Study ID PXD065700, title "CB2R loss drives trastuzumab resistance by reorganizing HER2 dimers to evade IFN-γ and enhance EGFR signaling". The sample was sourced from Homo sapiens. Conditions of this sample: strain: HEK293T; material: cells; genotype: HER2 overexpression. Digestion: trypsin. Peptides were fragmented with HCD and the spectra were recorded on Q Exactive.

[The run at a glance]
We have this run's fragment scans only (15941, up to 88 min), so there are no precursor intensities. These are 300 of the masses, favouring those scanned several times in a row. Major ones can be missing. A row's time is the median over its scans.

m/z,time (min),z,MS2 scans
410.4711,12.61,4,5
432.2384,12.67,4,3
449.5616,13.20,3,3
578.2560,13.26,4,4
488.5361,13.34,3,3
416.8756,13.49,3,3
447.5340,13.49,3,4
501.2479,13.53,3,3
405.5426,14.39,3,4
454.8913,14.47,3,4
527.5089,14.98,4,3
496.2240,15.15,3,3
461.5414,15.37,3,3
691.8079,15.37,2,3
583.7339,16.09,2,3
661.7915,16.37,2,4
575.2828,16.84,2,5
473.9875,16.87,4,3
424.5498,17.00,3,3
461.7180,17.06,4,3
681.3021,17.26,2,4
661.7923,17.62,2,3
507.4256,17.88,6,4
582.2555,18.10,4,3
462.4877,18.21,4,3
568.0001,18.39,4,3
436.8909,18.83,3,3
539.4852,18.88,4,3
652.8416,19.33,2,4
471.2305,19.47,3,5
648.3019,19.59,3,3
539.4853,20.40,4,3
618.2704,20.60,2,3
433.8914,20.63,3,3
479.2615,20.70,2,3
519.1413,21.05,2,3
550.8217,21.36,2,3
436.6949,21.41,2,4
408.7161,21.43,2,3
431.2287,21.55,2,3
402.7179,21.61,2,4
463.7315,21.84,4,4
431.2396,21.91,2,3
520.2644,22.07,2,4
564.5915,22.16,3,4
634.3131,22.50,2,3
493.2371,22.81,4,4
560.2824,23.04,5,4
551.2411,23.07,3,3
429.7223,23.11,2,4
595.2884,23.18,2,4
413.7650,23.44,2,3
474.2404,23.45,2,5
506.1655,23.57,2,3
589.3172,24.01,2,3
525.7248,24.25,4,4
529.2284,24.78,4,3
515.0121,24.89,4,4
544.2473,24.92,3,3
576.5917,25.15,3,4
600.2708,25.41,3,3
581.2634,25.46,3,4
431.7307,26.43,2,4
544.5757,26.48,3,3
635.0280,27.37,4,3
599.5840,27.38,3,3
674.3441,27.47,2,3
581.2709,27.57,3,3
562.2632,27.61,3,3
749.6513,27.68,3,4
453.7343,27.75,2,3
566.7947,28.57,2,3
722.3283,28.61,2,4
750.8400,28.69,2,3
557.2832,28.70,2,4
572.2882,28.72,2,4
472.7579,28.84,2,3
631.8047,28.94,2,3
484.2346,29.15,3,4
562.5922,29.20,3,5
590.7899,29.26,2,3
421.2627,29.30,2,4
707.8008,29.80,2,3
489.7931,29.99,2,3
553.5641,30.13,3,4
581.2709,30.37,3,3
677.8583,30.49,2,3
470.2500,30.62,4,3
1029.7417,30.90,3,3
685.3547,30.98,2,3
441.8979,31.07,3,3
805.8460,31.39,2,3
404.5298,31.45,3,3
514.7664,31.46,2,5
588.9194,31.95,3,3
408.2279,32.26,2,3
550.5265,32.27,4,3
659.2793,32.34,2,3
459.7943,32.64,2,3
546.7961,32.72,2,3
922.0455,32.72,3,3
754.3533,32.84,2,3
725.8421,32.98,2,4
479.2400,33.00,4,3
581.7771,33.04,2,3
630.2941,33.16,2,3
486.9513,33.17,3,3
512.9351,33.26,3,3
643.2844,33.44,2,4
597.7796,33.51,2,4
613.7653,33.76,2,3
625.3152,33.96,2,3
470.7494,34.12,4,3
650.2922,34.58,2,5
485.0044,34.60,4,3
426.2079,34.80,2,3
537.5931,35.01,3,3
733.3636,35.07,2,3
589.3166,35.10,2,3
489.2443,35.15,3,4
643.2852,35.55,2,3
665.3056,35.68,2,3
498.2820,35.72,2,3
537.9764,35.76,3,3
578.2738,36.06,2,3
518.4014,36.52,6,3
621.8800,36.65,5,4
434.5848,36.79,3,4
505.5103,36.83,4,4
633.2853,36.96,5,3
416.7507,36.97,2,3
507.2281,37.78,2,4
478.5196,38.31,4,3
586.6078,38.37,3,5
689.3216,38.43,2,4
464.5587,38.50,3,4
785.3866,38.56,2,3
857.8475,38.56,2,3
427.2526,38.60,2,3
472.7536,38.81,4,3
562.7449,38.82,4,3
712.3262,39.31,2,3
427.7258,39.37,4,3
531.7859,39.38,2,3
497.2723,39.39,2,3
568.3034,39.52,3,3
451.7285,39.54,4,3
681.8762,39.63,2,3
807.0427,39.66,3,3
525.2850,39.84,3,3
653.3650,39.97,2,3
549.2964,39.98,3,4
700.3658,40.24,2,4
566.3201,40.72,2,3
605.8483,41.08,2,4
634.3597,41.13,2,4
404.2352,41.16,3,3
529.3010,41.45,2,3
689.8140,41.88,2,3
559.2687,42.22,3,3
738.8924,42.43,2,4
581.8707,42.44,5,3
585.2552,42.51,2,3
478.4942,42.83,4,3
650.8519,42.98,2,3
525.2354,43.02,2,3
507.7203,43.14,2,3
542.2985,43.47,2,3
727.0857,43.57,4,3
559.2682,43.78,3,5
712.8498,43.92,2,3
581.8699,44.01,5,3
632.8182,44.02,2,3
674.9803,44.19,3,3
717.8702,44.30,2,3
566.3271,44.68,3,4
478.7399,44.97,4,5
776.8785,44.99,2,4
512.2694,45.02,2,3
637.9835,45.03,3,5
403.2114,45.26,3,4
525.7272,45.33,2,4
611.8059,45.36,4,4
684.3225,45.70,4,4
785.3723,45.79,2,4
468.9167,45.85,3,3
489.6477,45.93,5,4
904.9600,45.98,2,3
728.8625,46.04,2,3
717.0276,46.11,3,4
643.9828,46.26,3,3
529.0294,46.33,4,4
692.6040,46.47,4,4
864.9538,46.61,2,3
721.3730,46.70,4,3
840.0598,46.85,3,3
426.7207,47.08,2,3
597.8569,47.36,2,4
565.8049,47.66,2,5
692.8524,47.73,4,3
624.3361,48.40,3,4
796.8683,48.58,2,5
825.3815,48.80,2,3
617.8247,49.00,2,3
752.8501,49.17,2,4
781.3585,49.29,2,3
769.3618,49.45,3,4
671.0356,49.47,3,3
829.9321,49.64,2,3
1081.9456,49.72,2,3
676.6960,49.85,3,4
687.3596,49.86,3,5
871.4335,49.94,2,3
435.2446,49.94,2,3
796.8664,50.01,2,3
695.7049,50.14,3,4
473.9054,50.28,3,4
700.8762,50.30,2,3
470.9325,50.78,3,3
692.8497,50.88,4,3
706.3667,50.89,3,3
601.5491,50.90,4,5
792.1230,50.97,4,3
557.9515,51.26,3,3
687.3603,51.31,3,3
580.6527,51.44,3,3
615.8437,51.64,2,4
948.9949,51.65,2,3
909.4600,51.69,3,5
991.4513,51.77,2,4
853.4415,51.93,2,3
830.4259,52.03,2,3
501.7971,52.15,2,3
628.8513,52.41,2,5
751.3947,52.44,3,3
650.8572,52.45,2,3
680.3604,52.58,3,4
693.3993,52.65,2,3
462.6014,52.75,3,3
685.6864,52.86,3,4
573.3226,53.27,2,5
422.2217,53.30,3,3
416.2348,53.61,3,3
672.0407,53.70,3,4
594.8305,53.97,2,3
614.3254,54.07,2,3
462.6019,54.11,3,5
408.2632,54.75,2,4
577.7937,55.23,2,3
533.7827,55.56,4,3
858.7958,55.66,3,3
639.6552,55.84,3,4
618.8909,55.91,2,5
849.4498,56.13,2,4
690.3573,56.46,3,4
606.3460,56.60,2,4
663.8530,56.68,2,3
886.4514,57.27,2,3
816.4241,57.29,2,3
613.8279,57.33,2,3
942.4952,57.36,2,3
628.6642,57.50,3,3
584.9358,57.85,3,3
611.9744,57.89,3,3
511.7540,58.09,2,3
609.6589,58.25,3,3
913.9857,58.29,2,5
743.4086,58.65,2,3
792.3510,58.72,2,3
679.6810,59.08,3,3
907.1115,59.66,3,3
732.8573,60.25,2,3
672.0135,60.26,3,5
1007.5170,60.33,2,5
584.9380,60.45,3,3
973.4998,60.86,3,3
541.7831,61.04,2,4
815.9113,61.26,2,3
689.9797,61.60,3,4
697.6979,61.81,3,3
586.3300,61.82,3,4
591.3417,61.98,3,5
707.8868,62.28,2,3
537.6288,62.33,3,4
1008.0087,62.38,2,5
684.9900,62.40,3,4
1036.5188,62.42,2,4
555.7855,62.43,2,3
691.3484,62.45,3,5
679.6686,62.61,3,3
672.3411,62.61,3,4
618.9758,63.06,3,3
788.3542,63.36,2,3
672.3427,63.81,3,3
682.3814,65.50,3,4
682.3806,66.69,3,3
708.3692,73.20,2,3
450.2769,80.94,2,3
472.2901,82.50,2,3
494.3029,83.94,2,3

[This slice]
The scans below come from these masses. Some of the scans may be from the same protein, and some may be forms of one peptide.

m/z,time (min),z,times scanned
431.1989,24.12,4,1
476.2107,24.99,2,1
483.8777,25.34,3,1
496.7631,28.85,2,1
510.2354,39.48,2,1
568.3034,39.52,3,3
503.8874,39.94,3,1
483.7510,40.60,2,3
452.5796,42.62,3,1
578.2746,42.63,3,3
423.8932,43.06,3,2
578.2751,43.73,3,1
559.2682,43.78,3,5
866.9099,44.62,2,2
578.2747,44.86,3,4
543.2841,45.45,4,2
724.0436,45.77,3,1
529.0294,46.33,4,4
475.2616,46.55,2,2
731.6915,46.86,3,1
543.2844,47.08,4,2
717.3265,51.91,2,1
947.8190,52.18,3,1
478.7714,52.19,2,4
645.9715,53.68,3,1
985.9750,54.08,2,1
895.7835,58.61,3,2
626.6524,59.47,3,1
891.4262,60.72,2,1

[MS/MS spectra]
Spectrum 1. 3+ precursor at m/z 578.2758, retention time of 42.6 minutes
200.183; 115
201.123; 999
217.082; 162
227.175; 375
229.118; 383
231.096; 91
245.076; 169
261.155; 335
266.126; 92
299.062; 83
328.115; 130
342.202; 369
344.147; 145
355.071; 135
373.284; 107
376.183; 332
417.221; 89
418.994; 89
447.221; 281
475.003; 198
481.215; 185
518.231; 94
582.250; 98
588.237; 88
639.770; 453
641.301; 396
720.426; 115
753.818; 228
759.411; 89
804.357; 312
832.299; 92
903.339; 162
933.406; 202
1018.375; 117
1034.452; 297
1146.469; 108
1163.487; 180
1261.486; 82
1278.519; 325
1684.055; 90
First choice: LLDIDETEYH(+57.02)ADGGK 90%
From: Receptor tyrosine-protein kinase erbB-2 (ERBB2, P04626)
Fragment matches: [(201.123, "int. LD-CO"), (217.082, "int. DE-CO"), (227.175, "b2"), (229.118, "int. LD"), (231.096, "int. ET"), (245.076, "int. DE"), (261.155, "y3"), (266.126, "int. H(+57.02)A"), (342.202, "b3"), (344.147, "int. DID"), (376.183, "y4"), (447.221, "y5"), (582.250, "y10++"), (588.237, "int. TEYH(+57.02)"), (639.770, "y11++"), (641.301, "y6"), (753.818, "y13++"), (804.357, "y7"), (933.406, "y8"), (1034.452, "y9"), (1146.469, "y10-NH3"), (1163.487, "y10"), (1261.486, "y11-NH3"), (1278.519, "y11")]

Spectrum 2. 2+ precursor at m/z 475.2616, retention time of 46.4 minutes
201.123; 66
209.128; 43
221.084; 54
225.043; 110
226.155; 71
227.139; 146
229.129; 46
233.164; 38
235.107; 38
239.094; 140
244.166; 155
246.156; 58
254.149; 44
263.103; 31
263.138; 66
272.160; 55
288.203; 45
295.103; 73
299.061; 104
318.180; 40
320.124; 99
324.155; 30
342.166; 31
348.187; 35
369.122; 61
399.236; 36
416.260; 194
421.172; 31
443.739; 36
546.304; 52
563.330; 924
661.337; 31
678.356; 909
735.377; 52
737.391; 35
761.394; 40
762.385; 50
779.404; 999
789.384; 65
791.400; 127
First choice: (+57.02)-ITDFGLAR 85%
From: Receptor tyrosine-protein kinase erbB-2 (ERBB2, P04626) (or a close relative)
Fragment matches: [(229.129, "y2-NH3"), (235.107, "int. DF-CO"), (244.166, "a2"), (246.156, "y2"), (254.149, "b2-H2O"), (263.103, "int. DF"), (272.160, "b2"), (318.180, "int. FGL"), (320.124, "int. DFG"), (399.236, "y4-NH3"), (416.260, "y4"), (421.172, "int. TDFG"), (546.304, "y5-NH3"), (563.330, "y5"), (678.356, "y6"), (761.394, "y7-H2O"), (779.404, "y7")]

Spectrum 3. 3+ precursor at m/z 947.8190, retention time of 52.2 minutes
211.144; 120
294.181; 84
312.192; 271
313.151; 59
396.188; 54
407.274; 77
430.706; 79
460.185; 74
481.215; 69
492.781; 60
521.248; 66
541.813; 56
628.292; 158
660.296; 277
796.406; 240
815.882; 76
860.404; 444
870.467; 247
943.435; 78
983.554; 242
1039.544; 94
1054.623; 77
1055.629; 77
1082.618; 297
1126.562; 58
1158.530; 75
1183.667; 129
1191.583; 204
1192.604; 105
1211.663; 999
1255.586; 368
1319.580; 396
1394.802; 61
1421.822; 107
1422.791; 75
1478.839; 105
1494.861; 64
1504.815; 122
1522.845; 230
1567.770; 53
First choice: RLLQETELVEPLTPSGAM(+15.99)PNQAQM(+15.99)R 90%
From: Receptor tyrosine-protein kinase erbB-2 (ERBB2, P04626)
Fragment matches: [(211.144, "int. PL"), (294.181, "int. PLT-H2O"), (312.192, "int. PLT"), (313.151, "int. PSGA"), (430.706, "y7++"), (460.185, "int. PSGAM(+15.99)"), (521.248, "y4"), (541.813, "b9++"), (628.292, "y12-CH4SO++"), (660.296, "y12++"), (796.406, "y7-CH4SO"), (815.882, "y15++"), (860.404, "y7"), (870.467, "b7"), (943.435, "y8-CH4SO"), (983.554, "b8"), (1054.623, "a9"), (1055.629, "a9 13C"), (1082.618, "b9"), (1158.530, "y11-CH4SO"), (1183.667, "a10"), (1211.663, "b10"), (1255.586, "y12-CH4SO"), (1319.580, "y12"), (1494.861, "a13"), (1522.845, "b13")]

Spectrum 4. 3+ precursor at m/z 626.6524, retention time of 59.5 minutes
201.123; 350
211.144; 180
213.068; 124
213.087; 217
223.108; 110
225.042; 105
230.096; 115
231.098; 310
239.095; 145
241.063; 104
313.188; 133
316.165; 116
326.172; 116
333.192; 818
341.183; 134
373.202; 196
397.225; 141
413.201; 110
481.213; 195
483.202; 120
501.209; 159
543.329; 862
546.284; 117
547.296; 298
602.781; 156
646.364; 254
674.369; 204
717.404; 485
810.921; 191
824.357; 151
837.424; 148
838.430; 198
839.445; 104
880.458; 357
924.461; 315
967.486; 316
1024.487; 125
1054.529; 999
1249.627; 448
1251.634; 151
First choice: C(+57.02)PSGVKPDLSYMPIWK 99%
From: Receptor tyrosine-protein kinase erbB-2 (ERBB2, P04626)
Fragment matches: [(230.096, "a2"), (316.165, "y2-NH3"), (326.172, "int. PDL"), (333.192, "y2"), (341.183, "int. KPD"), (397.225, "int. PIW"), (413.201, "int. PDLS"), (483.202, "b5-H2O"), (501.209, "b5"), (543.329, "y4"), (602.781, "b11++"), (674.369, "y5"), (810.921, "y14++"), (824.357, "b8-NH3"), (837.424, "y6"), (924.461, "y7"), (1024.487, "b10-NH3"), (1249.627, "y10")]

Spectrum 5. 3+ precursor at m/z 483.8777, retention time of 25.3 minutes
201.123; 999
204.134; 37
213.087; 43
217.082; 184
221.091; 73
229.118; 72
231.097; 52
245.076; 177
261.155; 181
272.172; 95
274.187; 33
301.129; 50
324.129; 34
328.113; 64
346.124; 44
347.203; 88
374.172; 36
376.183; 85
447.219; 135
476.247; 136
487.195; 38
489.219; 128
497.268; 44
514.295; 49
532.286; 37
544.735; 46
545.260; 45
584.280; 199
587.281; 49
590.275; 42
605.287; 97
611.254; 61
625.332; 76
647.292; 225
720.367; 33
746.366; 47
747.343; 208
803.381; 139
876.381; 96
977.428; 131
Relative to scan 1, this peptide measures about 283.19 Da lighter. The peaks in common include that scan's y3, y4 and y5.
First choice: DIDETEYHADGGK 99%
From: Receptor tyrosine-protein kinase erbB-2 (ERBB2, P04626)
Fragment matches: [(201.123, "a2"), (204.134, "y2"), (213.087, "int. ET-H2O"), (217.082, "int. DE-CO"), (229.118, "b2"), (231.097, "int. ET"), (245.076, "int. DE"), (261.155, "y3"), (301.129, "int. YH"), (324.129, "int. HAD"), (328.113, "int. DET-H2O"), (346.124, "int. DET"), (374.172, "y7++"), (376.183, "y4"), (447.219, "y5"), (487.195, "int. YHAD"), (489.219, "y9++"), (544.735, "y10-H2O++"), (584.280, "y6"), (611.254, "y11++"), (747.343, "y7"), (876.381, "y8"), (977.428, "y9")]

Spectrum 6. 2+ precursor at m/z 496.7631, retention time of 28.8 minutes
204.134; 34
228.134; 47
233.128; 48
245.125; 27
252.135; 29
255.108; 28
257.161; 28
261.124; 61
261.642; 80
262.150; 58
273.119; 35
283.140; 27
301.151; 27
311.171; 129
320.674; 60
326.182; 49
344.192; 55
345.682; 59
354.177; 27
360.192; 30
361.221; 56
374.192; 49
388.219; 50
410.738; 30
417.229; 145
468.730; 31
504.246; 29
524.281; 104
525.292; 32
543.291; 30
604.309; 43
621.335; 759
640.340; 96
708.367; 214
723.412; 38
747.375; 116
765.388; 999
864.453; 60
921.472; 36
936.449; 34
First choice: AGVGSPYVSR 99%
From: Receptor tyrosine-protein kinase erbB-2 (ERBB2, P04626)
Fragment matches: [(228.134, "b3"), (233.128, "int. PY-CO"), (245.125, "y2-NH3"), (261.124, "int. PY"), (262.150, "y2"), (301.151, "int. GVGS"), (311.171, "y5++"), (344.192, "y3-NH3"), (345.682, "y6-H2O++"), (354.177, "b5-H2O"), (360.192, "int. PYV"), (361.221, "y3"), (374.192, "y7-H2O++"), (524.281, "y4"), (604.309, "y5-NH3"), (621.335, "y5"), (708.367, "y6"), (747.375, "y7-H2O"), (765.388, "y7"), (864.453, "y8"), (921.472, "y9")]

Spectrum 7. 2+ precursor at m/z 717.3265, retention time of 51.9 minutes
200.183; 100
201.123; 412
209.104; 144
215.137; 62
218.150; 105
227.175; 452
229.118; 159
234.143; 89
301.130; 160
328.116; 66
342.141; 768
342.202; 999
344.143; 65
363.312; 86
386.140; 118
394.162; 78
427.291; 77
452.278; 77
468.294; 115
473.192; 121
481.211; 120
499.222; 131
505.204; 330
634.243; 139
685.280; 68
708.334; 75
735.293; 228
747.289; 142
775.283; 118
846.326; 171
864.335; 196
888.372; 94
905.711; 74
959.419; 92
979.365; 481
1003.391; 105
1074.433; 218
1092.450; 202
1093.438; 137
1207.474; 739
Relative to scan 1, the neutral mass is about 299.17 Da lighter. Shared peaks include that scan's b2 and b3. Shifted by that mass: scan 1's y6 to 342.141 (y3 here), y8 to 634.243 (y5 here), y9 to 735.293 (y6 here), y10 to 864.335 (y7 here), y11 to 979.365 (y8 here).
First choice: LLDIDETEYHAD 99%
From: Receptor tyrosine-protein kinase erbB-2 (ERBB2, P04626)
Fragment matches: [(201.123, "int. LD-CO"), (209.104, "int. HA"), (227.175, "b2"), (229.118, "int. LD"), (301.130, "int. YH"), (342.141, "y3"), (342.202, "b3"), (344.143, "int. DID"), (394.162, "int. TEY"), (505.204, "y4"), (634.243, "y5"), (735.293, "y6"), (846.326, "y7-H2O"), (864.335, "y7"), (979.365, "y8"), (1074.433, "y9-H2O"), (1092.450, "y9"), (1207.474, "y10")]

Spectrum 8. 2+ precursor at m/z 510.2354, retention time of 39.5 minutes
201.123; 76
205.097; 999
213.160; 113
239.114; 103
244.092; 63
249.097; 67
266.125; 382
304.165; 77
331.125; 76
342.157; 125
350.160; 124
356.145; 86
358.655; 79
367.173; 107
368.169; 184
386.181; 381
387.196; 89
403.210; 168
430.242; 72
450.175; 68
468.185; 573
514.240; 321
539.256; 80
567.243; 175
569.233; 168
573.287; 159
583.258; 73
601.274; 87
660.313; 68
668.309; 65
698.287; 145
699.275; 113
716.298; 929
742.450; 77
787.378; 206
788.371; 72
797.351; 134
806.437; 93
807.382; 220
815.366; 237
First choice: FTHQSDVW 98%
From: Receptor tyrosine-protein kinase erbB-2 (ERBB2, P04626) (or a close relative)
Fragment matches: [(205.097, "y1"), (239.114, "int. TH"), (266.125, "int. HQ"), (304.165, "y2"), (331.125, "int. QSD"), (358.655, "b6++"), (367.173, "int. THQ"), (368.169, "b3-H2O"), (386.181, "b3"), (468.185, "int. HQSD"), (514.240, "b4"), (583.258, "b5-H2O"), (601.274, "b5"), (698.287, "b6-H2O"), (699.275, "b6-NH3"), (716.298, "b6"), (797.351, "b7-H2O"), (815.366, "b7")]

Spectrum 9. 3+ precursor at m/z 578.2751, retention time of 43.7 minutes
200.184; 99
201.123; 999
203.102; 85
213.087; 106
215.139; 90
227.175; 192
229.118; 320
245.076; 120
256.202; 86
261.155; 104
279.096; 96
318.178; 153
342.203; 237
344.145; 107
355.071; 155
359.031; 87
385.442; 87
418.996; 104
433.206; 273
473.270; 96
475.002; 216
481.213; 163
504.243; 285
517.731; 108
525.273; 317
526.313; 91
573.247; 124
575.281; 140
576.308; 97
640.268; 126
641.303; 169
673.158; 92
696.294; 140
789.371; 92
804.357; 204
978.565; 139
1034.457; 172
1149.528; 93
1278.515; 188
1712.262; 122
First choice: LLDIDETEYHADGGK(+57.02) 45%; LLDIDETEYHAD(+57.02)GGK 20%
Positional isomers that this scan does not fully resolve.
From: Receptor tyrosine-protein kinase erbB-2 (ERBB2, P04626), if the peptide is right
Fragment matches (top candidate): [(227.175, "b2"), (261.155, "y2"), (318.178, "y3"), (342.203, "b3"), (344.145, "int. DID"), (433.206, "y4"), (504.243, "y5"), (517.731, "y9++"), (573.247, "y10-H2O++"), (641.303, "y6"), (804.357, "y7"), (1034.457, "y9"), (1278.515, "y11")]

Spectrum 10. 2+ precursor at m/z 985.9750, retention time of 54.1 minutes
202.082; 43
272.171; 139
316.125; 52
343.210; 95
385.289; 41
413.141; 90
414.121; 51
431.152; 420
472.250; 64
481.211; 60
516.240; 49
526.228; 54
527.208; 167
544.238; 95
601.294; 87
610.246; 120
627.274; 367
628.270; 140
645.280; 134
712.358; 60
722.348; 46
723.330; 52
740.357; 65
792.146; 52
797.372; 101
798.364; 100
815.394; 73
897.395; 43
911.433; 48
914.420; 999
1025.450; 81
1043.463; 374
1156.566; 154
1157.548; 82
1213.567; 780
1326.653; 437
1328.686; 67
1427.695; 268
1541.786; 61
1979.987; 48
First choice: (+57.02)-SGGGDLTLGLEPSEEEAPR 40%; SGGGD(+57.02)LTLGLEPSEEEAPR 5%
Positional isomers that this scan does not fully resolve.
From: Receptor tyrosine-protein kinase erbB-2 (ERBB2, P04626), if the peptide is right
Fragment matches (top candidate): [(202.082, "b2"), (272.171, "y2"), (316.125, "b4"), (343.210, "y3"), (413.141, "b5-H2O"), (431.152, "b5"), (472.250, "y4"), (516.240, "a6"), (526.228, "b6-H2O"), (544.238, "b6"), (601.294, "y5"), (627.274, "b7-H2O"), (645.280, "b7"), (740.357, "b8-H2O"), (797.372, "b9-H2O"), (815.394, "b9"), (897.395, "y8-NH3"), (914.420, "y8"), (1025.450, "y9-H2O"), (1043.463, "y9"), (1213.567, "y11"), (1326.653, "y12"), (1427.695, "y13")]

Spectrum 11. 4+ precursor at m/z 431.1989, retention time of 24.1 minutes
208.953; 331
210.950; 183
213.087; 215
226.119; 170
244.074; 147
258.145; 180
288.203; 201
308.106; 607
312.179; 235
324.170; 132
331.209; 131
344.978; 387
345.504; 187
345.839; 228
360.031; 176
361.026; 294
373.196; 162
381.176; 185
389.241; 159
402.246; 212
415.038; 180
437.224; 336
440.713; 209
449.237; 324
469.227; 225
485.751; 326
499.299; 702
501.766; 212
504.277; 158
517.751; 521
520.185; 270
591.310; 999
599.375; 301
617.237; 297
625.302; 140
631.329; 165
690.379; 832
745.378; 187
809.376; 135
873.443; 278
First choice: FC(+57.02)PDPAPGAGGM(+15.99)VHHR 99%
From: Receptor tyrosine-protein kinase erbB-2 (ERBB2, P04626)
Fragment matches: [(226.119, "int. APG"), (308.106, "b2"), (312.179, "y2"), (345.504, "y10+++"), (345.839, "y10+++ 13C"), (381.176, "int. PDPA"), (437.224, "y9-CH4SO++"), (440.713, "y8++"), (449.237, "y3"), (469.227, "y9++"), (485.751, "y10-CH4SO++"), (517.751, "y10++"), (520.185, "b4"), (617.237, "b5"), (809.376, "y7"), (873.443, "y9-CH4SO")]

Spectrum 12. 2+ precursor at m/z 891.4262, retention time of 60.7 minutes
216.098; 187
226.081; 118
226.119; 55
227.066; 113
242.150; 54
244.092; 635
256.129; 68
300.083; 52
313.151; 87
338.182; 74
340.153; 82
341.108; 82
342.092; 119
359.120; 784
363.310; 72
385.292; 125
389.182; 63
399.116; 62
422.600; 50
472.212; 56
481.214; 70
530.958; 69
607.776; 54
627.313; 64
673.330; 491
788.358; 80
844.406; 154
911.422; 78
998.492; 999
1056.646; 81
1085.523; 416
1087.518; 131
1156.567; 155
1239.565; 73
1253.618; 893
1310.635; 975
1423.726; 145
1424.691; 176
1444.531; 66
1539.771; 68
First choice: NEDLGPASPLDSTFYR 99%
From: Receptor tyrosine-protein kinase erbB-2 (ERBB2, P04626)
Fragment matches: [(216.098, "a2"), (226.081, "b2-H2O"), (226.119, "int. GPA"), (227.066, "b2-NH3"), (244.092, "b2"), (256.129, "int. PAS"), (313.151, "int. GPAS"), (338.182, "y2"), (341.108, "b3-H2O"), (342.092, "b3-NH3"), (359.120, "b3"), (627.313, "y11++"), (673.330, "y5"), (788.358, "y6"), (998.492, "y8"), (1085.523, "y9"), (1156.567, "y10"), (1253.618, "y11"), (1310.635, "y12"), (1423.726, "y13")]

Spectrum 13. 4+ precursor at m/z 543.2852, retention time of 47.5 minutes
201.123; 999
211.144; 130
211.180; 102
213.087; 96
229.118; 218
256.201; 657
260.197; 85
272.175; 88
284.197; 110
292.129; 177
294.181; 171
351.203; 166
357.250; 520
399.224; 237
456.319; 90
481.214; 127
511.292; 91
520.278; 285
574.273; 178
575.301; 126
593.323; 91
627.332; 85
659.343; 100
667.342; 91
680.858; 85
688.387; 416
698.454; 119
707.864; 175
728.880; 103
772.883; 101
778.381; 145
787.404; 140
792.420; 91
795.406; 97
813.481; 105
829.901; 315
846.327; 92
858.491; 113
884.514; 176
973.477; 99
Against scan 1, the neutral mass is about 437.31 Da heavier. Shifted by that mass: that scan's y3 to 698.454 (y7 here), y4 to 813.481 (y8 here), y5 to 884.514 (y9 here).
First choice: (+57.02)-LLDIDETEYHADGGKVPIK 85%
From: Receptor tyrosine-protein kinase erbB-2 (ERBB2, P04626)
Fragment matches: [(256.201, "a2"), (260.197, "y2"), (284.197, "b2"), (357.250, "y3"), (399.224, "b3"), (456.319, "y4"), (511.292, "y10++"), (627.332, "b5"), (667.342, "y18+++"), (698.454, "y7"), (707.864, "y13++"), (813.481, "y8"), (829.901, "y15++"), (884.514, "y9")]

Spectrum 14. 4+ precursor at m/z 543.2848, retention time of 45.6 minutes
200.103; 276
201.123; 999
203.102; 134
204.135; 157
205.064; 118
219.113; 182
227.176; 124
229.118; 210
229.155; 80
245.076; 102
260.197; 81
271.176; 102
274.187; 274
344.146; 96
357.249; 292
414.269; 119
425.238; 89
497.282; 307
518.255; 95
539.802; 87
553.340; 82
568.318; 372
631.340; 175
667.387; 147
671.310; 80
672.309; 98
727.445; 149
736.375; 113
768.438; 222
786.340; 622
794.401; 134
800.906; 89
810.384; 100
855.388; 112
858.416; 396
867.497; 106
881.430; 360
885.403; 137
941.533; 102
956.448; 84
First choice: LLDIDETEYHADGGK(+57.02)VPIK 20%; LLDIDETEYHAD(+57.02)GGKVPIK 10%; LLDIDETEYH(+57.02)ADGGKVPIK 5%
Positional isomers that this scan does not fully resolve.
From: Receptor tyrosine-protein kinase erbB-2 (ERBB2, P04626), if the peptide is right
Fragment matches (top candidate): [(227.176, "b2"), (260.197, "y2"), (357.249, "y3"), (539.802, "y10++"), (736.375, "y13++"), (800.906, "y14++"), (858.416, "y15++"), (941.533, "y9")]

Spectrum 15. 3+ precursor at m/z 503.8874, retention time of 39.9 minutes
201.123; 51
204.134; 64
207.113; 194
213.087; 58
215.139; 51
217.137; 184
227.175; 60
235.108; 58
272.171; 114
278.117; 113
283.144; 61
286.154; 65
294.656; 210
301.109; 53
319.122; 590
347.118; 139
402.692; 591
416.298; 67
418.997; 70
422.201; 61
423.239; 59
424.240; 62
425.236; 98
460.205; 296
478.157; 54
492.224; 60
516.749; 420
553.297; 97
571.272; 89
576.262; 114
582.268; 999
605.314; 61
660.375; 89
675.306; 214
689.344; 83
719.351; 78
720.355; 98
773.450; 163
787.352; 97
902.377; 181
First choice: C(+57.02)WMIDSEC(+57.02)RPR 99%
From: Receptor tyrosine-protein kinase erbB-2 (ERBB2, P04626)
Fragment matches: [(272.171, "y2"), (294.656, "y4++"), (319.122, "a2"), (347.118, "b2"), (402.692, "y6++"), (460.205, "y7++"), (478.157, "b3"), (516.749, "y8++"), (571.272, "y4-NH3"), (582.268, "y9++"), (675.306, "y10++"), (787.352, "y6-NH3"), (902.377, "y7-NH3")]

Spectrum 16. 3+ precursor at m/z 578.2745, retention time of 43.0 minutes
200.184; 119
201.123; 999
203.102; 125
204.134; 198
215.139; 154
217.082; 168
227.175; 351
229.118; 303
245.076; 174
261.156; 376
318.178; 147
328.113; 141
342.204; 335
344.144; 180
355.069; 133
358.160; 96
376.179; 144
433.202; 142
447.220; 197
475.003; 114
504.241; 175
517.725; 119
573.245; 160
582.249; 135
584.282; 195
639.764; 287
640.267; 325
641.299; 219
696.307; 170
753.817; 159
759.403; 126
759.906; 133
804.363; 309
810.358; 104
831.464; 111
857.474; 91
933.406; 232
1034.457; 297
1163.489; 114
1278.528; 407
First choice: LLDIDETEYH(+57.02)ADGGK 35%; LLDIDETEYHAD(+57.02)GGK 30%
Positional isomers that this scan does not fully resolve.
From: Receptor tyrosine-protein kinase erbB-2 (ERBB2, P04626), if the peptide is right
Fragment matches (top candidate): [(201.123, "int. LD-CO"), (204.134, "y2"), (217.082, "int. DE-CO"), (227.175, "b2"), (229.118, "int. LD"), (245.076, "int. DE"), (261.156, "y3"), (342.204, "b3"), (344.144, "int. DID"), (358.160, "int. IDE"), (376.179, "y4"), (447.220, "y5"), (517.725, "y9++"), (573.245, "y10-H2O++"), (582.249, "y10++"), (639.764, "y11++"), (640.267, "y11++ 13C"), (641.299, "y6"), (696.307, "y12++"), (753.817, "y13++"), (804.363, "y7"), (810.358, "y14++"), (933.406, "y8"), (1034.457, "y9"), (1163.489, "y10"), (1278.528, "y11")]

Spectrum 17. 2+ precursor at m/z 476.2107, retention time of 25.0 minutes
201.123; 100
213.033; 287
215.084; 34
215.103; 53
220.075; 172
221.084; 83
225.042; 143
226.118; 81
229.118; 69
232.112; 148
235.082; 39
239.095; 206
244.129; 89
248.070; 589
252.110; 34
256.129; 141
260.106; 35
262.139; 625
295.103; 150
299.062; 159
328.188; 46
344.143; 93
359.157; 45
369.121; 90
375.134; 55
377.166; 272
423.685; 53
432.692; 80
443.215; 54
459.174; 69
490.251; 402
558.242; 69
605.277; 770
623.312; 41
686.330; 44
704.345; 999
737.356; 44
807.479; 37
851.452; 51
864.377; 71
First choice: SC(+57.02)VDLDDK 99%
From: Receptor tyrosine-protein kinase erbB-2 (ERBB2, P04626)
Fragment matches: [(201.123, "int. DL-CO"), (215.103, "int. VD"), (220.075, "a2"), (229.118, "int. DL"), (232.112, "int. C(+57.02)V-CO"), (244.129, "y2-H2O"), (248.070, "b2"), (260.106, "int. C(+57.02)V"), (262.139, "y2"), (328.188, "int. VDL"), (344.143, "int. DLD"), (359.157, "y3-H2O"), (375.134, "int. C(+57.02)VD"), (377.166, "y3"), (423.685, "y7-H2O++"), (432.692, "y7++"), (443.215, "int. VDLD"), (459.174, "int. DLDD"), (490.251, "y4"), (605.277, "y5"), (686.330, "y6-H2O"), (704.345, "y6"), (864.377, "y7")]

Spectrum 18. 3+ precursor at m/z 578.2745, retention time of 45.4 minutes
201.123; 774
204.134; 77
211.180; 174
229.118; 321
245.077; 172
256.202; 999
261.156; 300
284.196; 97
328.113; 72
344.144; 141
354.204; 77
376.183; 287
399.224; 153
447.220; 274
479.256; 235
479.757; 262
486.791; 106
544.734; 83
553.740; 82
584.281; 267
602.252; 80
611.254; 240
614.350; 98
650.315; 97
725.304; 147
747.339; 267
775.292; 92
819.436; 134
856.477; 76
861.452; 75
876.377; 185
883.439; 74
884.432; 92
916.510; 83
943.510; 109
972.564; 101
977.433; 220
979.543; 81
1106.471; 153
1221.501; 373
The same precursor as scan 1, but 3 min later. A modification may sit on another residue here, which would move the fragments between the two sites. Shared peaks include scan 1's y3, y4 and y5.
First choice: (+57.02)-LLDIDETEYHADGGK 70%
From: Receptor tyrosine-protein kinase erbB-2 (ERBB2, P04626), if the peptide is right
Fragment matches: [(201.123, "int. LD-CO"), (204.134, "y2"), (229.118, "int. LD"), (245.077, "int. DE"), (256.202, "a2"), (261.156, "y3"), (284.196, "b2"), (344.144, "int. DID"), (376.183, "y4"), (399.224, "b3"), (447.220, "y5"), (544.734, "y10-H2O++"), (553.740, "y10++"), (584.281, "y6"), (602.252, "y11-H2O++"), (611.254, "y11++"), (725.304, "y13++"), (747.339, "y7"), (876.377, "y8"), (977.433, "y9"), (1106.471, "y10"), (1221.501, "y11")]

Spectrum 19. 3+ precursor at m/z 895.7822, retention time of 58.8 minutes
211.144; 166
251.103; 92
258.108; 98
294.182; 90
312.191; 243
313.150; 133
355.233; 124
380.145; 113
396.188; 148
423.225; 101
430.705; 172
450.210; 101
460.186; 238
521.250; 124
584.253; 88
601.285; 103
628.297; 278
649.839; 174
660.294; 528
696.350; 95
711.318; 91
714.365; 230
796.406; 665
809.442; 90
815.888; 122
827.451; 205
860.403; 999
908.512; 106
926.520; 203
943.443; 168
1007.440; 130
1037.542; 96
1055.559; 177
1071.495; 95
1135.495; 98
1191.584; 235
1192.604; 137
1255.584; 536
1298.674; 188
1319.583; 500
Compared with scan 3, this peptide measures about 156.11 Da lighter. Shared peaks include that scan's y4, y7, y7++, y12, y12++ and y15++. Moved by the same mass: that scan's b7 to 714.365 (b6 here), b8 to 827.451 (b7 here), b9 to 926.520 (b8 here), b10 to 1055.559 (b9 here).
First choice: LLQETELVEPLTPSGAM(+15.99)PNQAQM(+15.99)R 90%
From: Receptor tyrosine-protein kinase erbB-2 (ERBB2, P04626)
Fragment matches: [(211.144, "int. PL"), (258.108, "int. QE"), (294.182, "int. PLT-H2O"), (312.191, "int. PLT"), (313.150, "int. PSGA"), (355.233, "b3"), (430.705, "y7++"), (450.210, "y3"), (460.186, "int. PSGAM(+15.99)"), (521.250, "y4"), (628.297, "y12-CH4SO++"), (660.294, "y12++"), (696.350, "b6-H2O"), (714.365, "b6"), (796.406, "y7-CH4SO"), (809.442, "b7-H2O"), (815.888, "y15++"), (827.451, "b7"), (860.403, "y7"), (908.512, "b8-H2O"), (926.520, "b8"), (943.443, "y8-CH4SO"), (1007.440, "y8"), (1037.542, "b9-H2O"), (1055.559, "b9"), (1071.495, "y10-CH4SO"), (1135.495, "y10"), (1255.584, "y12-CH4SO"), (1319.583, "y12")]

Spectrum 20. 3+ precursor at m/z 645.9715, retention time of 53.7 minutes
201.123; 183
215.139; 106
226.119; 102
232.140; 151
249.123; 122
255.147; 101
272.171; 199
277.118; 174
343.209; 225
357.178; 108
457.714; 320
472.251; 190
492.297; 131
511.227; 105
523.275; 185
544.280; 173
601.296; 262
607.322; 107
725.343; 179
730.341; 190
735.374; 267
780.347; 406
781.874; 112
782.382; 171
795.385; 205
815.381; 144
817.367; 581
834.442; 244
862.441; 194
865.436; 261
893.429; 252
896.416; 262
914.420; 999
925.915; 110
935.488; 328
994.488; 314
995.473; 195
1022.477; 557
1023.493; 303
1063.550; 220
First choice: no confident match

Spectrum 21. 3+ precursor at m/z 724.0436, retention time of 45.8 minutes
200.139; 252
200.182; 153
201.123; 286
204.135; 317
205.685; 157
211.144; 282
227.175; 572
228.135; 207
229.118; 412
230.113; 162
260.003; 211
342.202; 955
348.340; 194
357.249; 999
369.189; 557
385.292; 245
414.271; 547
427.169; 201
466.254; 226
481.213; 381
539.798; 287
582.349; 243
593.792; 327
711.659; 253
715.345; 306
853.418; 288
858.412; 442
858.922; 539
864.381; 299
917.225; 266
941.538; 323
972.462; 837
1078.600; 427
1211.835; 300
First choice: LLDIDETEYHADGGK(+57.02)VPIK 20%; LLDIDETEYHAD(+57.02)GGKVPIK 15%
Positional isomers that this scan does not fully resolve.
From: Receptor tyrosine-protein kinase erbB-2 (ERBB2, P04626), if the peptide is right
Fragment matches (top candidate): [(227.175, "b2"), (342.202, "b3"), (357.249, "y3"), (539.798, "y10++"), (858.412, "y15++"), (941.538, "y9"), (972.462, "y17++"), (1078.600, "y10")]

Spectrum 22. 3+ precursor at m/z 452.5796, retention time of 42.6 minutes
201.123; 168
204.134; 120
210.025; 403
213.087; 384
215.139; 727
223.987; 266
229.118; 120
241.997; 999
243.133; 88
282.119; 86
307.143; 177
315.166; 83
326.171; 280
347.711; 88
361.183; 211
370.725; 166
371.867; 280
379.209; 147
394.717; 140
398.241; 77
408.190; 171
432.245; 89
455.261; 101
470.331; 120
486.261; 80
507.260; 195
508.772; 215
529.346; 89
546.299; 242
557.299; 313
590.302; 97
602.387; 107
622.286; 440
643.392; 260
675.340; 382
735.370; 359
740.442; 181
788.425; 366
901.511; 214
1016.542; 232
First choice: EIPDLLEK(+57.02)GER 60%; EIPDLLEKGE(+57.02)R 10%
Positional isomers that this scan does not fully resolve.
From: Receptor tyrosine-protein kinase erbB-2 (ERBB2, P04626) (or a close relative), if the peptide is right
Fragment matches (top candidate): [(215.139, "a2"), (243.133, "b2"), (326.171, "int. IPD"), (361.183, "y3"), (371.867, "y9+++"), (394.717, "y6++"), (508.772, "y8++"), (546.299, "y4"), (557.299, "y9++"), (675.340, "y5"), (788.425, "y6"), (901.511, "y7"), (1016.542, "y8")]

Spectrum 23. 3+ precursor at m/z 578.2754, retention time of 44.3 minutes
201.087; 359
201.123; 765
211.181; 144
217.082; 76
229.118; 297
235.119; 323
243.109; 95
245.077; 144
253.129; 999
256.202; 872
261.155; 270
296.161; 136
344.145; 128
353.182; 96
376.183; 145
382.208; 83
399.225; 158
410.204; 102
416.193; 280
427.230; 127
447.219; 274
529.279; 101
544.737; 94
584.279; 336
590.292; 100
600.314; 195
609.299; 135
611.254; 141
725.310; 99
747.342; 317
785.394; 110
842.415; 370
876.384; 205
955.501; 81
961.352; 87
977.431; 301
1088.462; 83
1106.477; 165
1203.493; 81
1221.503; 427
Same precursor as scan 1, but 2 min later. A modification may sit on another residue here, which would move the fragments between the two sites. Recurring here: scan 1's y3, y4 and y5.
First choice: (+57.02)-LLDIDETEYHADGGK 70%
From: Receptor tyrosine-protein kinase erbB-2 (ERBB2, P04626), if the peptide is right
Fragment matches: [(201.123, "int. LD-CO"), (217.082, "int. DE-CO"), (229.118, "int. LD"), (245.077, "int. DE"), (256.202, "a2"), (261.155, "y3"), (344.145, "int. DID"), (376.183, "y4"), (399.225, "b3"), (447.219, "y5"), (544.737, "y10-H2O++"), (584.279, "y6"), (611.254, "y11++"), (725.310, "y13++"), (747.342, "y7"), (876.384, "y8"), (977.431, "y9"), (1088.462, "y10-H2O"), (1106.477, "y10"), (1203.493, "y11-H2O"), (1221.503, "y11")]

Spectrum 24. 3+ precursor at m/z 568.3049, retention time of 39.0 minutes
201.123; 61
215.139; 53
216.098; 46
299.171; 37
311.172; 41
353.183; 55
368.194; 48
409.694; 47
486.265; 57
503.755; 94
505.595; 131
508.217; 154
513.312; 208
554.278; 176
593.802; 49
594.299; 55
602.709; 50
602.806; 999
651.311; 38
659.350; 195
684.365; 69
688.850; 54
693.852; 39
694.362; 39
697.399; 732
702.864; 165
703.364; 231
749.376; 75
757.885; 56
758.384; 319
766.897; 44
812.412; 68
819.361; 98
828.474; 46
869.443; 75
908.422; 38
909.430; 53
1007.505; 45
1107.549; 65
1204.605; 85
First choice: GLQSLPTHD(+57.02)PSPLQR 45%; GLQSLPTH(+57.02)DPSPLQR 30%
Positional isomers that this scan does not fully resolve.
From: Receptor tyrosine-protein kinase erbB-2 (ERBB2, P04626), if the peptide is right
Fragment matches (top candidate): [(201.123, "int. SL"), (216.098, "int. QS"), (299.171, "b3"), (368.194, "b4-H2O"), (503.755, "b9++"), (508.217, "int. PTHD(+57.02)"), (513.312, "y4"), (554.278, "y9++"), (593.802, "y10-H2O++"), (594.299, "y10-NH3++"), (602.806, "y10++"), (659.350, "y11++"), (693.852, "y12-H2O++"), (694.362, "y12-NH3++"), (697.399, "b7"), (702.864, "y12++"), (703.364, "y12++ 13C"), (757.885, "y13-H2O++"), (758.384, "y13-NH3++"), (766.897, "y13++"), (869.443, "y7"), (1107.549, "y9"), (1204.605, "y10")]

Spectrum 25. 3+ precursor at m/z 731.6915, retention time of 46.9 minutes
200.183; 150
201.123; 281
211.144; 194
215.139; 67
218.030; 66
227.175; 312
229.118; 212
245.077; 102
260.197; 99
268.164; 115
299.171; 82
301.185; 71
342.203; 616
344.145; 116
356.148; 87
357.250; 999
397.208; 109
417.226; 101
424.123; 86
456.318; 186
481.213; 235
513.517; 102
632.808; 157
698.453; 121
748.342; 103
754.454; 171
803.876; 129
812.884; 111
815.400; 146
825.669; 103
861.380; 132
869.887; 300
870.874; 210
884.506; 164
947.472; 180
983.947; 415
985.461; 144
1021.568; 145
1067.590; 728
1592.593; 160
Relative to scan 13, the neutral mass is about 22.94 Da heavier. Shared peaks include that scan's y2, y3, y4 and y7.
First choice: LLDIDETEY(+79.97)HADGGKVPIK 98%
From: Receptor tyrosine-protein kinase erbB-2 (ERBB2, P04626)
Fragment matches: [(201.123, "int. LD-CO"), (211.144, "int. PI"), (227.175, "b2"), (229.118, "int. LD"), (245.077, "int. DE"), (260.197, "y2"), (342.203, "b3"), (344.145, "int. DID"), (357.250, "y3"), (456.318, "y4"), (632.808, "y11++"), (698.453, "y7"), (861.380, "y15-NH3++"), (869.887, "y15++"), (983.947, "y17++"), (1021.568, "y10")]

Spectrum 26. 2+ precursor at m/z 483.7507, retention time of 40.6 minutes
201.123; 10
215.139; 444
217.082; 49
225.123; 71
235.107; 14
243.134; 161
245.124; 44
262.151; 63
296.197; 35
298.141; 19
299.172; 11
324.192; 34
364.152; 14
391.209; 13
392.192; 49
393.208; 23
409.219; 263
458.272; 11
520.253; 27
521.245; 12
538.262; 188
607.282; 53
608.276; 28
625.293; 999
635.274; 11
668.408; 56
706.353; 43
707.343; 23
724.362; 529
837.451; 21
First choice: ELVSEFSR 99%
From: Receptor tyrosine-protein kinase erbB-2 (ERBB2, P04626)
Fragment matches: [(215.139, "a2"), (217.082, "int. SE"), (225.123, "b2-H2O"), (235.107, "int. FS"), (243.134, "b2"), (245.124, "y2-NH3"), (262.151, "y2"), (324.192, "b3-H2O"), (364.152, "int. SEF"), (391.209, "y3-H2O"), (392.192, "y3-NH3"), (409.219, "y3"), (520.253, "y4-H2O"), (538.262, "y4"), (607.282, "y5-H2O"), (625.293, "y5"), (706.353, "y6-H2O"), (724.362, "y6"), (837.451, "y7")]

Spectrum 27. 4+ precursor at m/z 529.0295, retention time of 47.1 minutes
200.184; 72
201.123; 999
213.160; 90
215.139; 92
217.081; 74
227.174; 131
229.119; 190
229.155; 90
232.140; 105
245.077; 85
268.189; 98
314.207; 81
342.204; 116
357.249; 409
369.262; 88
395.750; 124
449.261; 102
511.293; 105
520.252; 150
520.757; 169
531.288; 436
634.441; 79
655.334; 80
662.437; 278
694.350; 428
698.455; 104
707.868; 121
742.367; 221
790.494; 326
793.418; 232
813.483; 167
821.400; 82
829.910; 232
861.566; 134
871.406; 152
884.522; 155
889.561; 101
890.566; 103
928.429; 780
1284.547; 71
Compared with scan 13, the neutral mass is about 57.02 Da lighter. Shared peaks include scan 13's y3, y7, y8, y9, y10++, y13++ and y15++. Moved by the same mass: that scan's b2 to 227.174, b3 to 342.204.
First choice: LLDIDETEYHADGGKVPIK 99%
From: Receptor tyrosine-protein kinase erbB-2 (ERBB2, P04626)
Fragment matches: [(227.174, "b2"), (314.207, "a3"), (342.204, "b3"), (357.249, "y3"), (511.293, "y10++"), (698.455, "y7"), (707.868, "y13++"), (813.483, "y8"), (821.400, "y15-NH3++"), (829.910, "y15++"), (884.522, "y9")]

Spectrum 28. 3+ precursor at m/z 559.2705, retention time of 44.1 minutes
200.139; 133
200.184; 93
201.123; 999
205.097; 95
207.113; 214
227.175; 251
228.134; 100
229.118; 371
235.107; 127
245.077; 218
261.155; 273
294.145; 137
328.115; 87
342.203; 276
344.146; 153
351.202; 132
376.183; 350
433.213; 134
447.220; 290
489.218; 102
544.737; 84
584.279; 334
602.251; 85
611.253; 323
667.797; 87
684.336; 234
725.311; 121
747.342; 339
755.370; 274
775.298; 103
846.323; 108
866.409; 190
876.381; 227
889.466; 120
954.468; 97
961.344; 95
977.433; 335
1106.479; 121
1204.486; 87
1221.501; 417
Relative to scan 1, the neutral mass is about 57.02 Da lighter. Shared peaks include that scan's b2, b3, y3, y4 and y5. Moved by the same mass: that scan's y6 to 584.279, y7 to 747.342, y8 to 876.381, y9 to 977.433, y10 to 1106.479.
First choice: LLDIDETEYHADGGK 99%
From: Receptor tyrosine-protein kinase erbB-2 (ERBB2, P04626)
Fragment matches: [(201.123, "int. LD-CO"), (227.175, "b2"), (229.118, "int. LD"), (245.077, "int. DE"), (261.155, "y3"), (342.203, "b3"), (344.146, "int. DID"), (376.183, "y4"), (447.220, "y5"), (489.218, "y9++"), (544.737, "y10-H2O++"), (584.279, "y6"), (602.251, "y11-H2O++"), (611.253, "y11++"), (667.797, "y12++"), (725.311, "y13++"), (747.342, "y7"), (876.381, "y8"), (977.433, "y9"), (1106.479, "y10"), (1204.486, "y11-NH3"), (1221.501, "y11")]

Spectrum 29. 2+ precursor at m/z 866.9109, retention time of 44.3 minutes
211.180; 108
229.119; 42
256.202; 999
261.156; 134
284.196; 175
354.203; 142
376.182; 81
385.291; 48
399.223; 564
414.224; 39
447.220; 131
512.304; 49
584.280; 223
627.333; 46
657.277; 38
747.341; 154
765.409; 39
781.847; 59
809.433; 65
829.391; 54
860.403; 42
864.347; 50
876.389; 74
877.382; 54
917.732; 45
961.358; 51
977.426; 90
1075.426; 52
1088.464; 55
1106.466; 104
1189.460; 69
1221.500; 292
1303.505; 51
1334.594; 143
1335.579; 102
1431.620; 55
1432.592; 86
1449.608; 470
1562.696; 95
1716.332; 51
The same neutral mass as scan 1, in a different charge state, but 2 min later. A modification may sit on another residue here, which would move the fragments between the two sites. Recurring here: scan 1's y3, y4 and y5.
First choice: (+57.02)-LLDIDETEYHADGGK 75%
From: Receptor tyrosine-protein kinase erbB-2 (ERBB2, P04626), if the peptide is right
Fragment matches: [(229.119, "int. LD"), (256.202, "a2"), (261.156, "y3"), (284.196, "b2"), (376.182, "y4"), (399.223, "b3"), (447.220, "y5"), (512.304, "b4"), (584.280, "y6"), (627.333, "b5"), (747.341, "y7"), (781.847, "y14++"), (876.389, "y8"), (977.426, "y9"), (1088.464, "y10-H2O"), (1106.466, "y10"), (1221.500, "y11"), (1334.594, "y12"), (1431.620, "y13-H2O"), (1432.592, "y13-NH3"), (1449.608, "y13"), (1562.696, "y14")]

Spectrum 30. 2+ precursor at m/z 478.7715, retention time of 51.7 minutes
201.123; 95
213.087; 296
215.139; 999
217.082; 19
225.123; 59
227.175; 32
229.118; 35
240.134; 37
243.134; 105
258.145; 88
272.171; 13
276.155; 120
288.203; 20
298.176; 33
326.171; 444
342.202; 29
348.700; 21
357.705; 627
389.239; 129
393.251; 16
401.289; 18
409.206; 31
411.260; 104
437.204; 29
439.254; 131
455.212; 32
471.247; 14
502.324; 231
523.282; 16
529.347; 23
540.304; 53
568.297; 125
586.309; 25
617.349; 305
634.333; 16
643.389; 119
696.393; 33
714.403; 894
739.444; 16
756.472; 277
First choice: EIPDLLEK 99%
From: Receptor tyrosine-protein kinase erbB-2 (ERBB2, P04626) (or a close relative)
Fragment matches: [(201.123, "int. DL-CO"), (213.087, "int. PD"), (215.139, "a2"), (225.123, "b2-H2O"), (227.175, "int. LL"), (229.118, "int. DL"), (243.134, "b2"), (258.145, "y2-H2O"), (276.155, "y2"), (326.171, "int. IPD"), (342.202, "int. DLL"), (348.700, "y6-H2O++"), (357.705, "y6++"), (389.239, "y3"), (437.204, "b4-H2O"), (439.254, "int. IPDL"), (455.212, "b4"), (471.247, "int. DLLE"), (502.324, "y4"), (540.304, "a5"), (568.297, "b5"), (617.349, "y5"), (696.393, "y6-H2O"), (714.403, "y6")]

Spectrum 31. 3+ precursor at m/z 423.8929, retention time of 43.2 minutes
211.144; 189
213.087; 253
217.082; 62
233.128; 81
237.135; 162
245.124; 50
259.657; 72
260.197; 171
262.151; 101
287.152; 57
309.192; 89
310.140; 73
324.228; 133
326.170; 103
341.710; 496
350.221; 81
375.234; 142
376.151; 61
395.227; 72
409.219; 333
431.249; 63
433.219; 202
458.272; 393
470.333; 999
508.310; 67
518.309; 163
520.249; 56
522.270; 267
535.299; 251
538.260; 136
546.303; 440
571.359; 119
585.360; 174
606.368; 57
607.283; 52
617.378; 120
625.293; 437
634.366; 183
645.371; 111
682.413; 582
Against scan 26, the neutral mass is about 303.17 Da heavier. The peaks in common include that scan's y2, y3, y4 and y5. Moved by the same mass: scan 26's b2 to 546.303 (b4 here).
First choice: FRELVSEFSR 99%
From: Receptor tyrosine-protein kinase erbB-2 (ERBB2, P04626)
Fragment matches: [(245.124, "y2-NH3"), (262.151, "y2"), (287.152, "b2-NH3"), (409.219, "y3"), (433.219, "b3"), (518.309, "a4"), (520.249, "y4-H2O"), (538.260, "y4"), (546.303, "b4"), (607.283, "y5-H2O"), (617.378, "a5"), (625.293, "y5"), (645.371, "b5")]
Probably co-isolated: VHIGQVIM(+15.99)SIR/3 at m/z 423.58, with b2 237.135, b3 350.221, y3 375.234, y4 522.270, b5 535.299, b6 634.366

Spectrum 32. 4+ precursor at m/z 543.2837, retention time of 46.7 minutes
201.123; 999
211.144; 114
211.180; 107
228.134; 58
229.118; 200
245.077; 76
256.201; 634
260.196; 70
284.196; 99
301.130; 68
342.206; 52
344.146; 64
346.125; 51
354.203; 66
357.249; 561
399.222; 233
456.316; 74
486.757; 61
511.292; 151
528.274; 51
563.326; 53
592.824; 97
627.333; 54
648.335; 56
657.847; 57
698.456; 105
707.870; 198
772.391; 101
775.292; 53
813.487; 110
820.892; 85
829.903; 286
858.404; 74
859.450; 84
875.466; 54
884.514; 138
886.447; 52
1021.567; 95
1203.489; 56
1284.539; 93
Same precursor as scan 13. The peaks in common include scan 13's y3, y4, y7, y8, y9, y10++, y13++ and y15++.
First choice: (+57.02)-LLDIDETEYHADGGKVPIK 65%
From: Receptor tyrosine-protein kinase erbB-2 (ERBB2, P04626), if the peptide is right
Fragment matches: [(201.123, "int. LD-CO"), (211.144, "int. PI"), (229.118, "int. LD"), (245.077, "int. DE"), (256.201, "a2"), (260.196, "y2"), (284.196, "b2"), (301.130, "int. YH"), (344.146, "int. DID"), (346.125, "int. DET"), (357.249, "y3"), (399.222, "b3"), (456.316, "y4"), (511.292, "y10++"), (592.824, "y11++"), (627.333, "b5"), (648.335, "y12-H2O++"), (698.456, "y7"), (707.870, "y13++"), (772.391, "y14++"), (813.487, "y8"), (820.892, "y15-H2O++"), (829.903, "y15++"), (884.514, "y9"), (886.447, "y16++"), (1021.567, "y10")]

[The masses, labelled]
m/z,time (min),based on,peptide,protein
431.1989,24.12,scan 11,FC(+57.02)PDPAPGAGGM(+15.99)VHHR,ERBB2
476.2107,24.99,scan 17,SC(+57.02)VDLDDK,ERBB2
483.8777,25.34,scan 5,DIDETEYHADGGK,ERBB2
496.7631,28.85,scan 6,AGVGSPYVSR,ERBB2
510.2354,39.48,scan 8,FTHQSDVW,ERBB2 (or a close relative)
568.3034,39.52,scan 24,GLQSLPTHD(+57.02)PSPLQR (only a guess),"ERBB2, if the peptide is right"
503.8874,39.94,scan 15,C(+57.02)WMIDSEC(+57.02)RPR,ERBB2
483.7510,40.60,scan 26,ELVSEFSR,ERBB2
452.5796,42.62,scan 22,EIPDLLEK(+57.02)GER (uncertain),"ERBB2 (or a close relative), if the peptide is right"
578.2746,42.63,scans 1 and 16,LLDIDETEYH(+57.02)ADGGK,ERBB2
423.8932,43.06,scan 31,FRELVSEFSR,ERBB2
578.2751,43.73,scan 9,LLDIDETEYHADGGK(+57.02) (only a guess),"ERBB2, if the peptide is right"
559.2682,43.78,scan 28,LLDIDETEYHADGGK,ERBB2
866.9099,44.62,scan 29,(+57.02)-LLDIDETEYHADGGK (uncertain),"ERBB2, if the peptide is right"
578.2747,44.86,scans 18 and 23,(+57.02)-LLDIDETEYHADGGK (uncertain),"ERBB2, if the peptide is right"
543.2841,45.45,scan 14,LLDIDETEYHADGGK(+57.02)VPIK (only a guess),"ERBB2, if the peptide is right"
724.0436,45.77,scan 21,LLDIDETEYHADGGK(+57.02)VPIK (only a guess),"ERBB2, if the peptide is right"
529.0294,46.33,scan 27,LLDIDETEYHADGGKVPIK,ERBB2
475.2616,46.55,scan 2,(+57.02)-ITDFGLAR,ERBB2 (or a close relative)
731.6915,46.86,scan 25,LLDIDETEY(+79.97)HADGGKVPIK,ERBB2
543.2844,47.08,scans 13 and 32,(+57.02)-LLDIDETEYHADGGKVPIK,ERBB2
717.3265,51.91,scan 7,LLDIDETEYHAD,ERBB2
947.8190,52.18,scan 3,RLLQETELVEPLTPSGAM(+15.99)PNQAQM(+15.99)R,ERBB2
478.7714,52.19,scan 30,EIPDLLEK,ERBB2 (or a close relative)
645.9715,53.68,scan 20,no label,-
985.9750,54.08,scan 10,(+57.02)-SGGGDLTLGLEPSEEEAPR (only a guess),"ERBB2, if the peptide is right"
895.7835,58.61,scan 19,LLQETELVEPLTPSGAM(+15.99)PNQAQM(+15.99)R,ERBB2
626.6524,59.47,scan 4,C(+57.02)PSGVKPDLSYMPIWK,ERBB2
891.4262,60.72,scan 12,NEDLGPASPLDSTFYR,ERBB2

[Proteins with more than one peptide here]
- Scans 1, 2, 3, 4, 5, 6, 7, 8, 11, 12, 13, 15, 17, 19, 25, 26, 27, 28, 30 and 31: 17 peptides of Receptor tyrosine-protein kinase erbB-2 (ERBB2, P04626). These scans cover residues 600-615, 633-640, 689-713, 775-784, 861-887, 899-906, 930-937, 958-978, 991-1006 and 1031-1046 of its 1255 residues. 3 of the peptides could also come from a close relative. Scans 9, 10, 14, 16, 18, 21, 22, 23, 24, 29 and 32 may belong here too.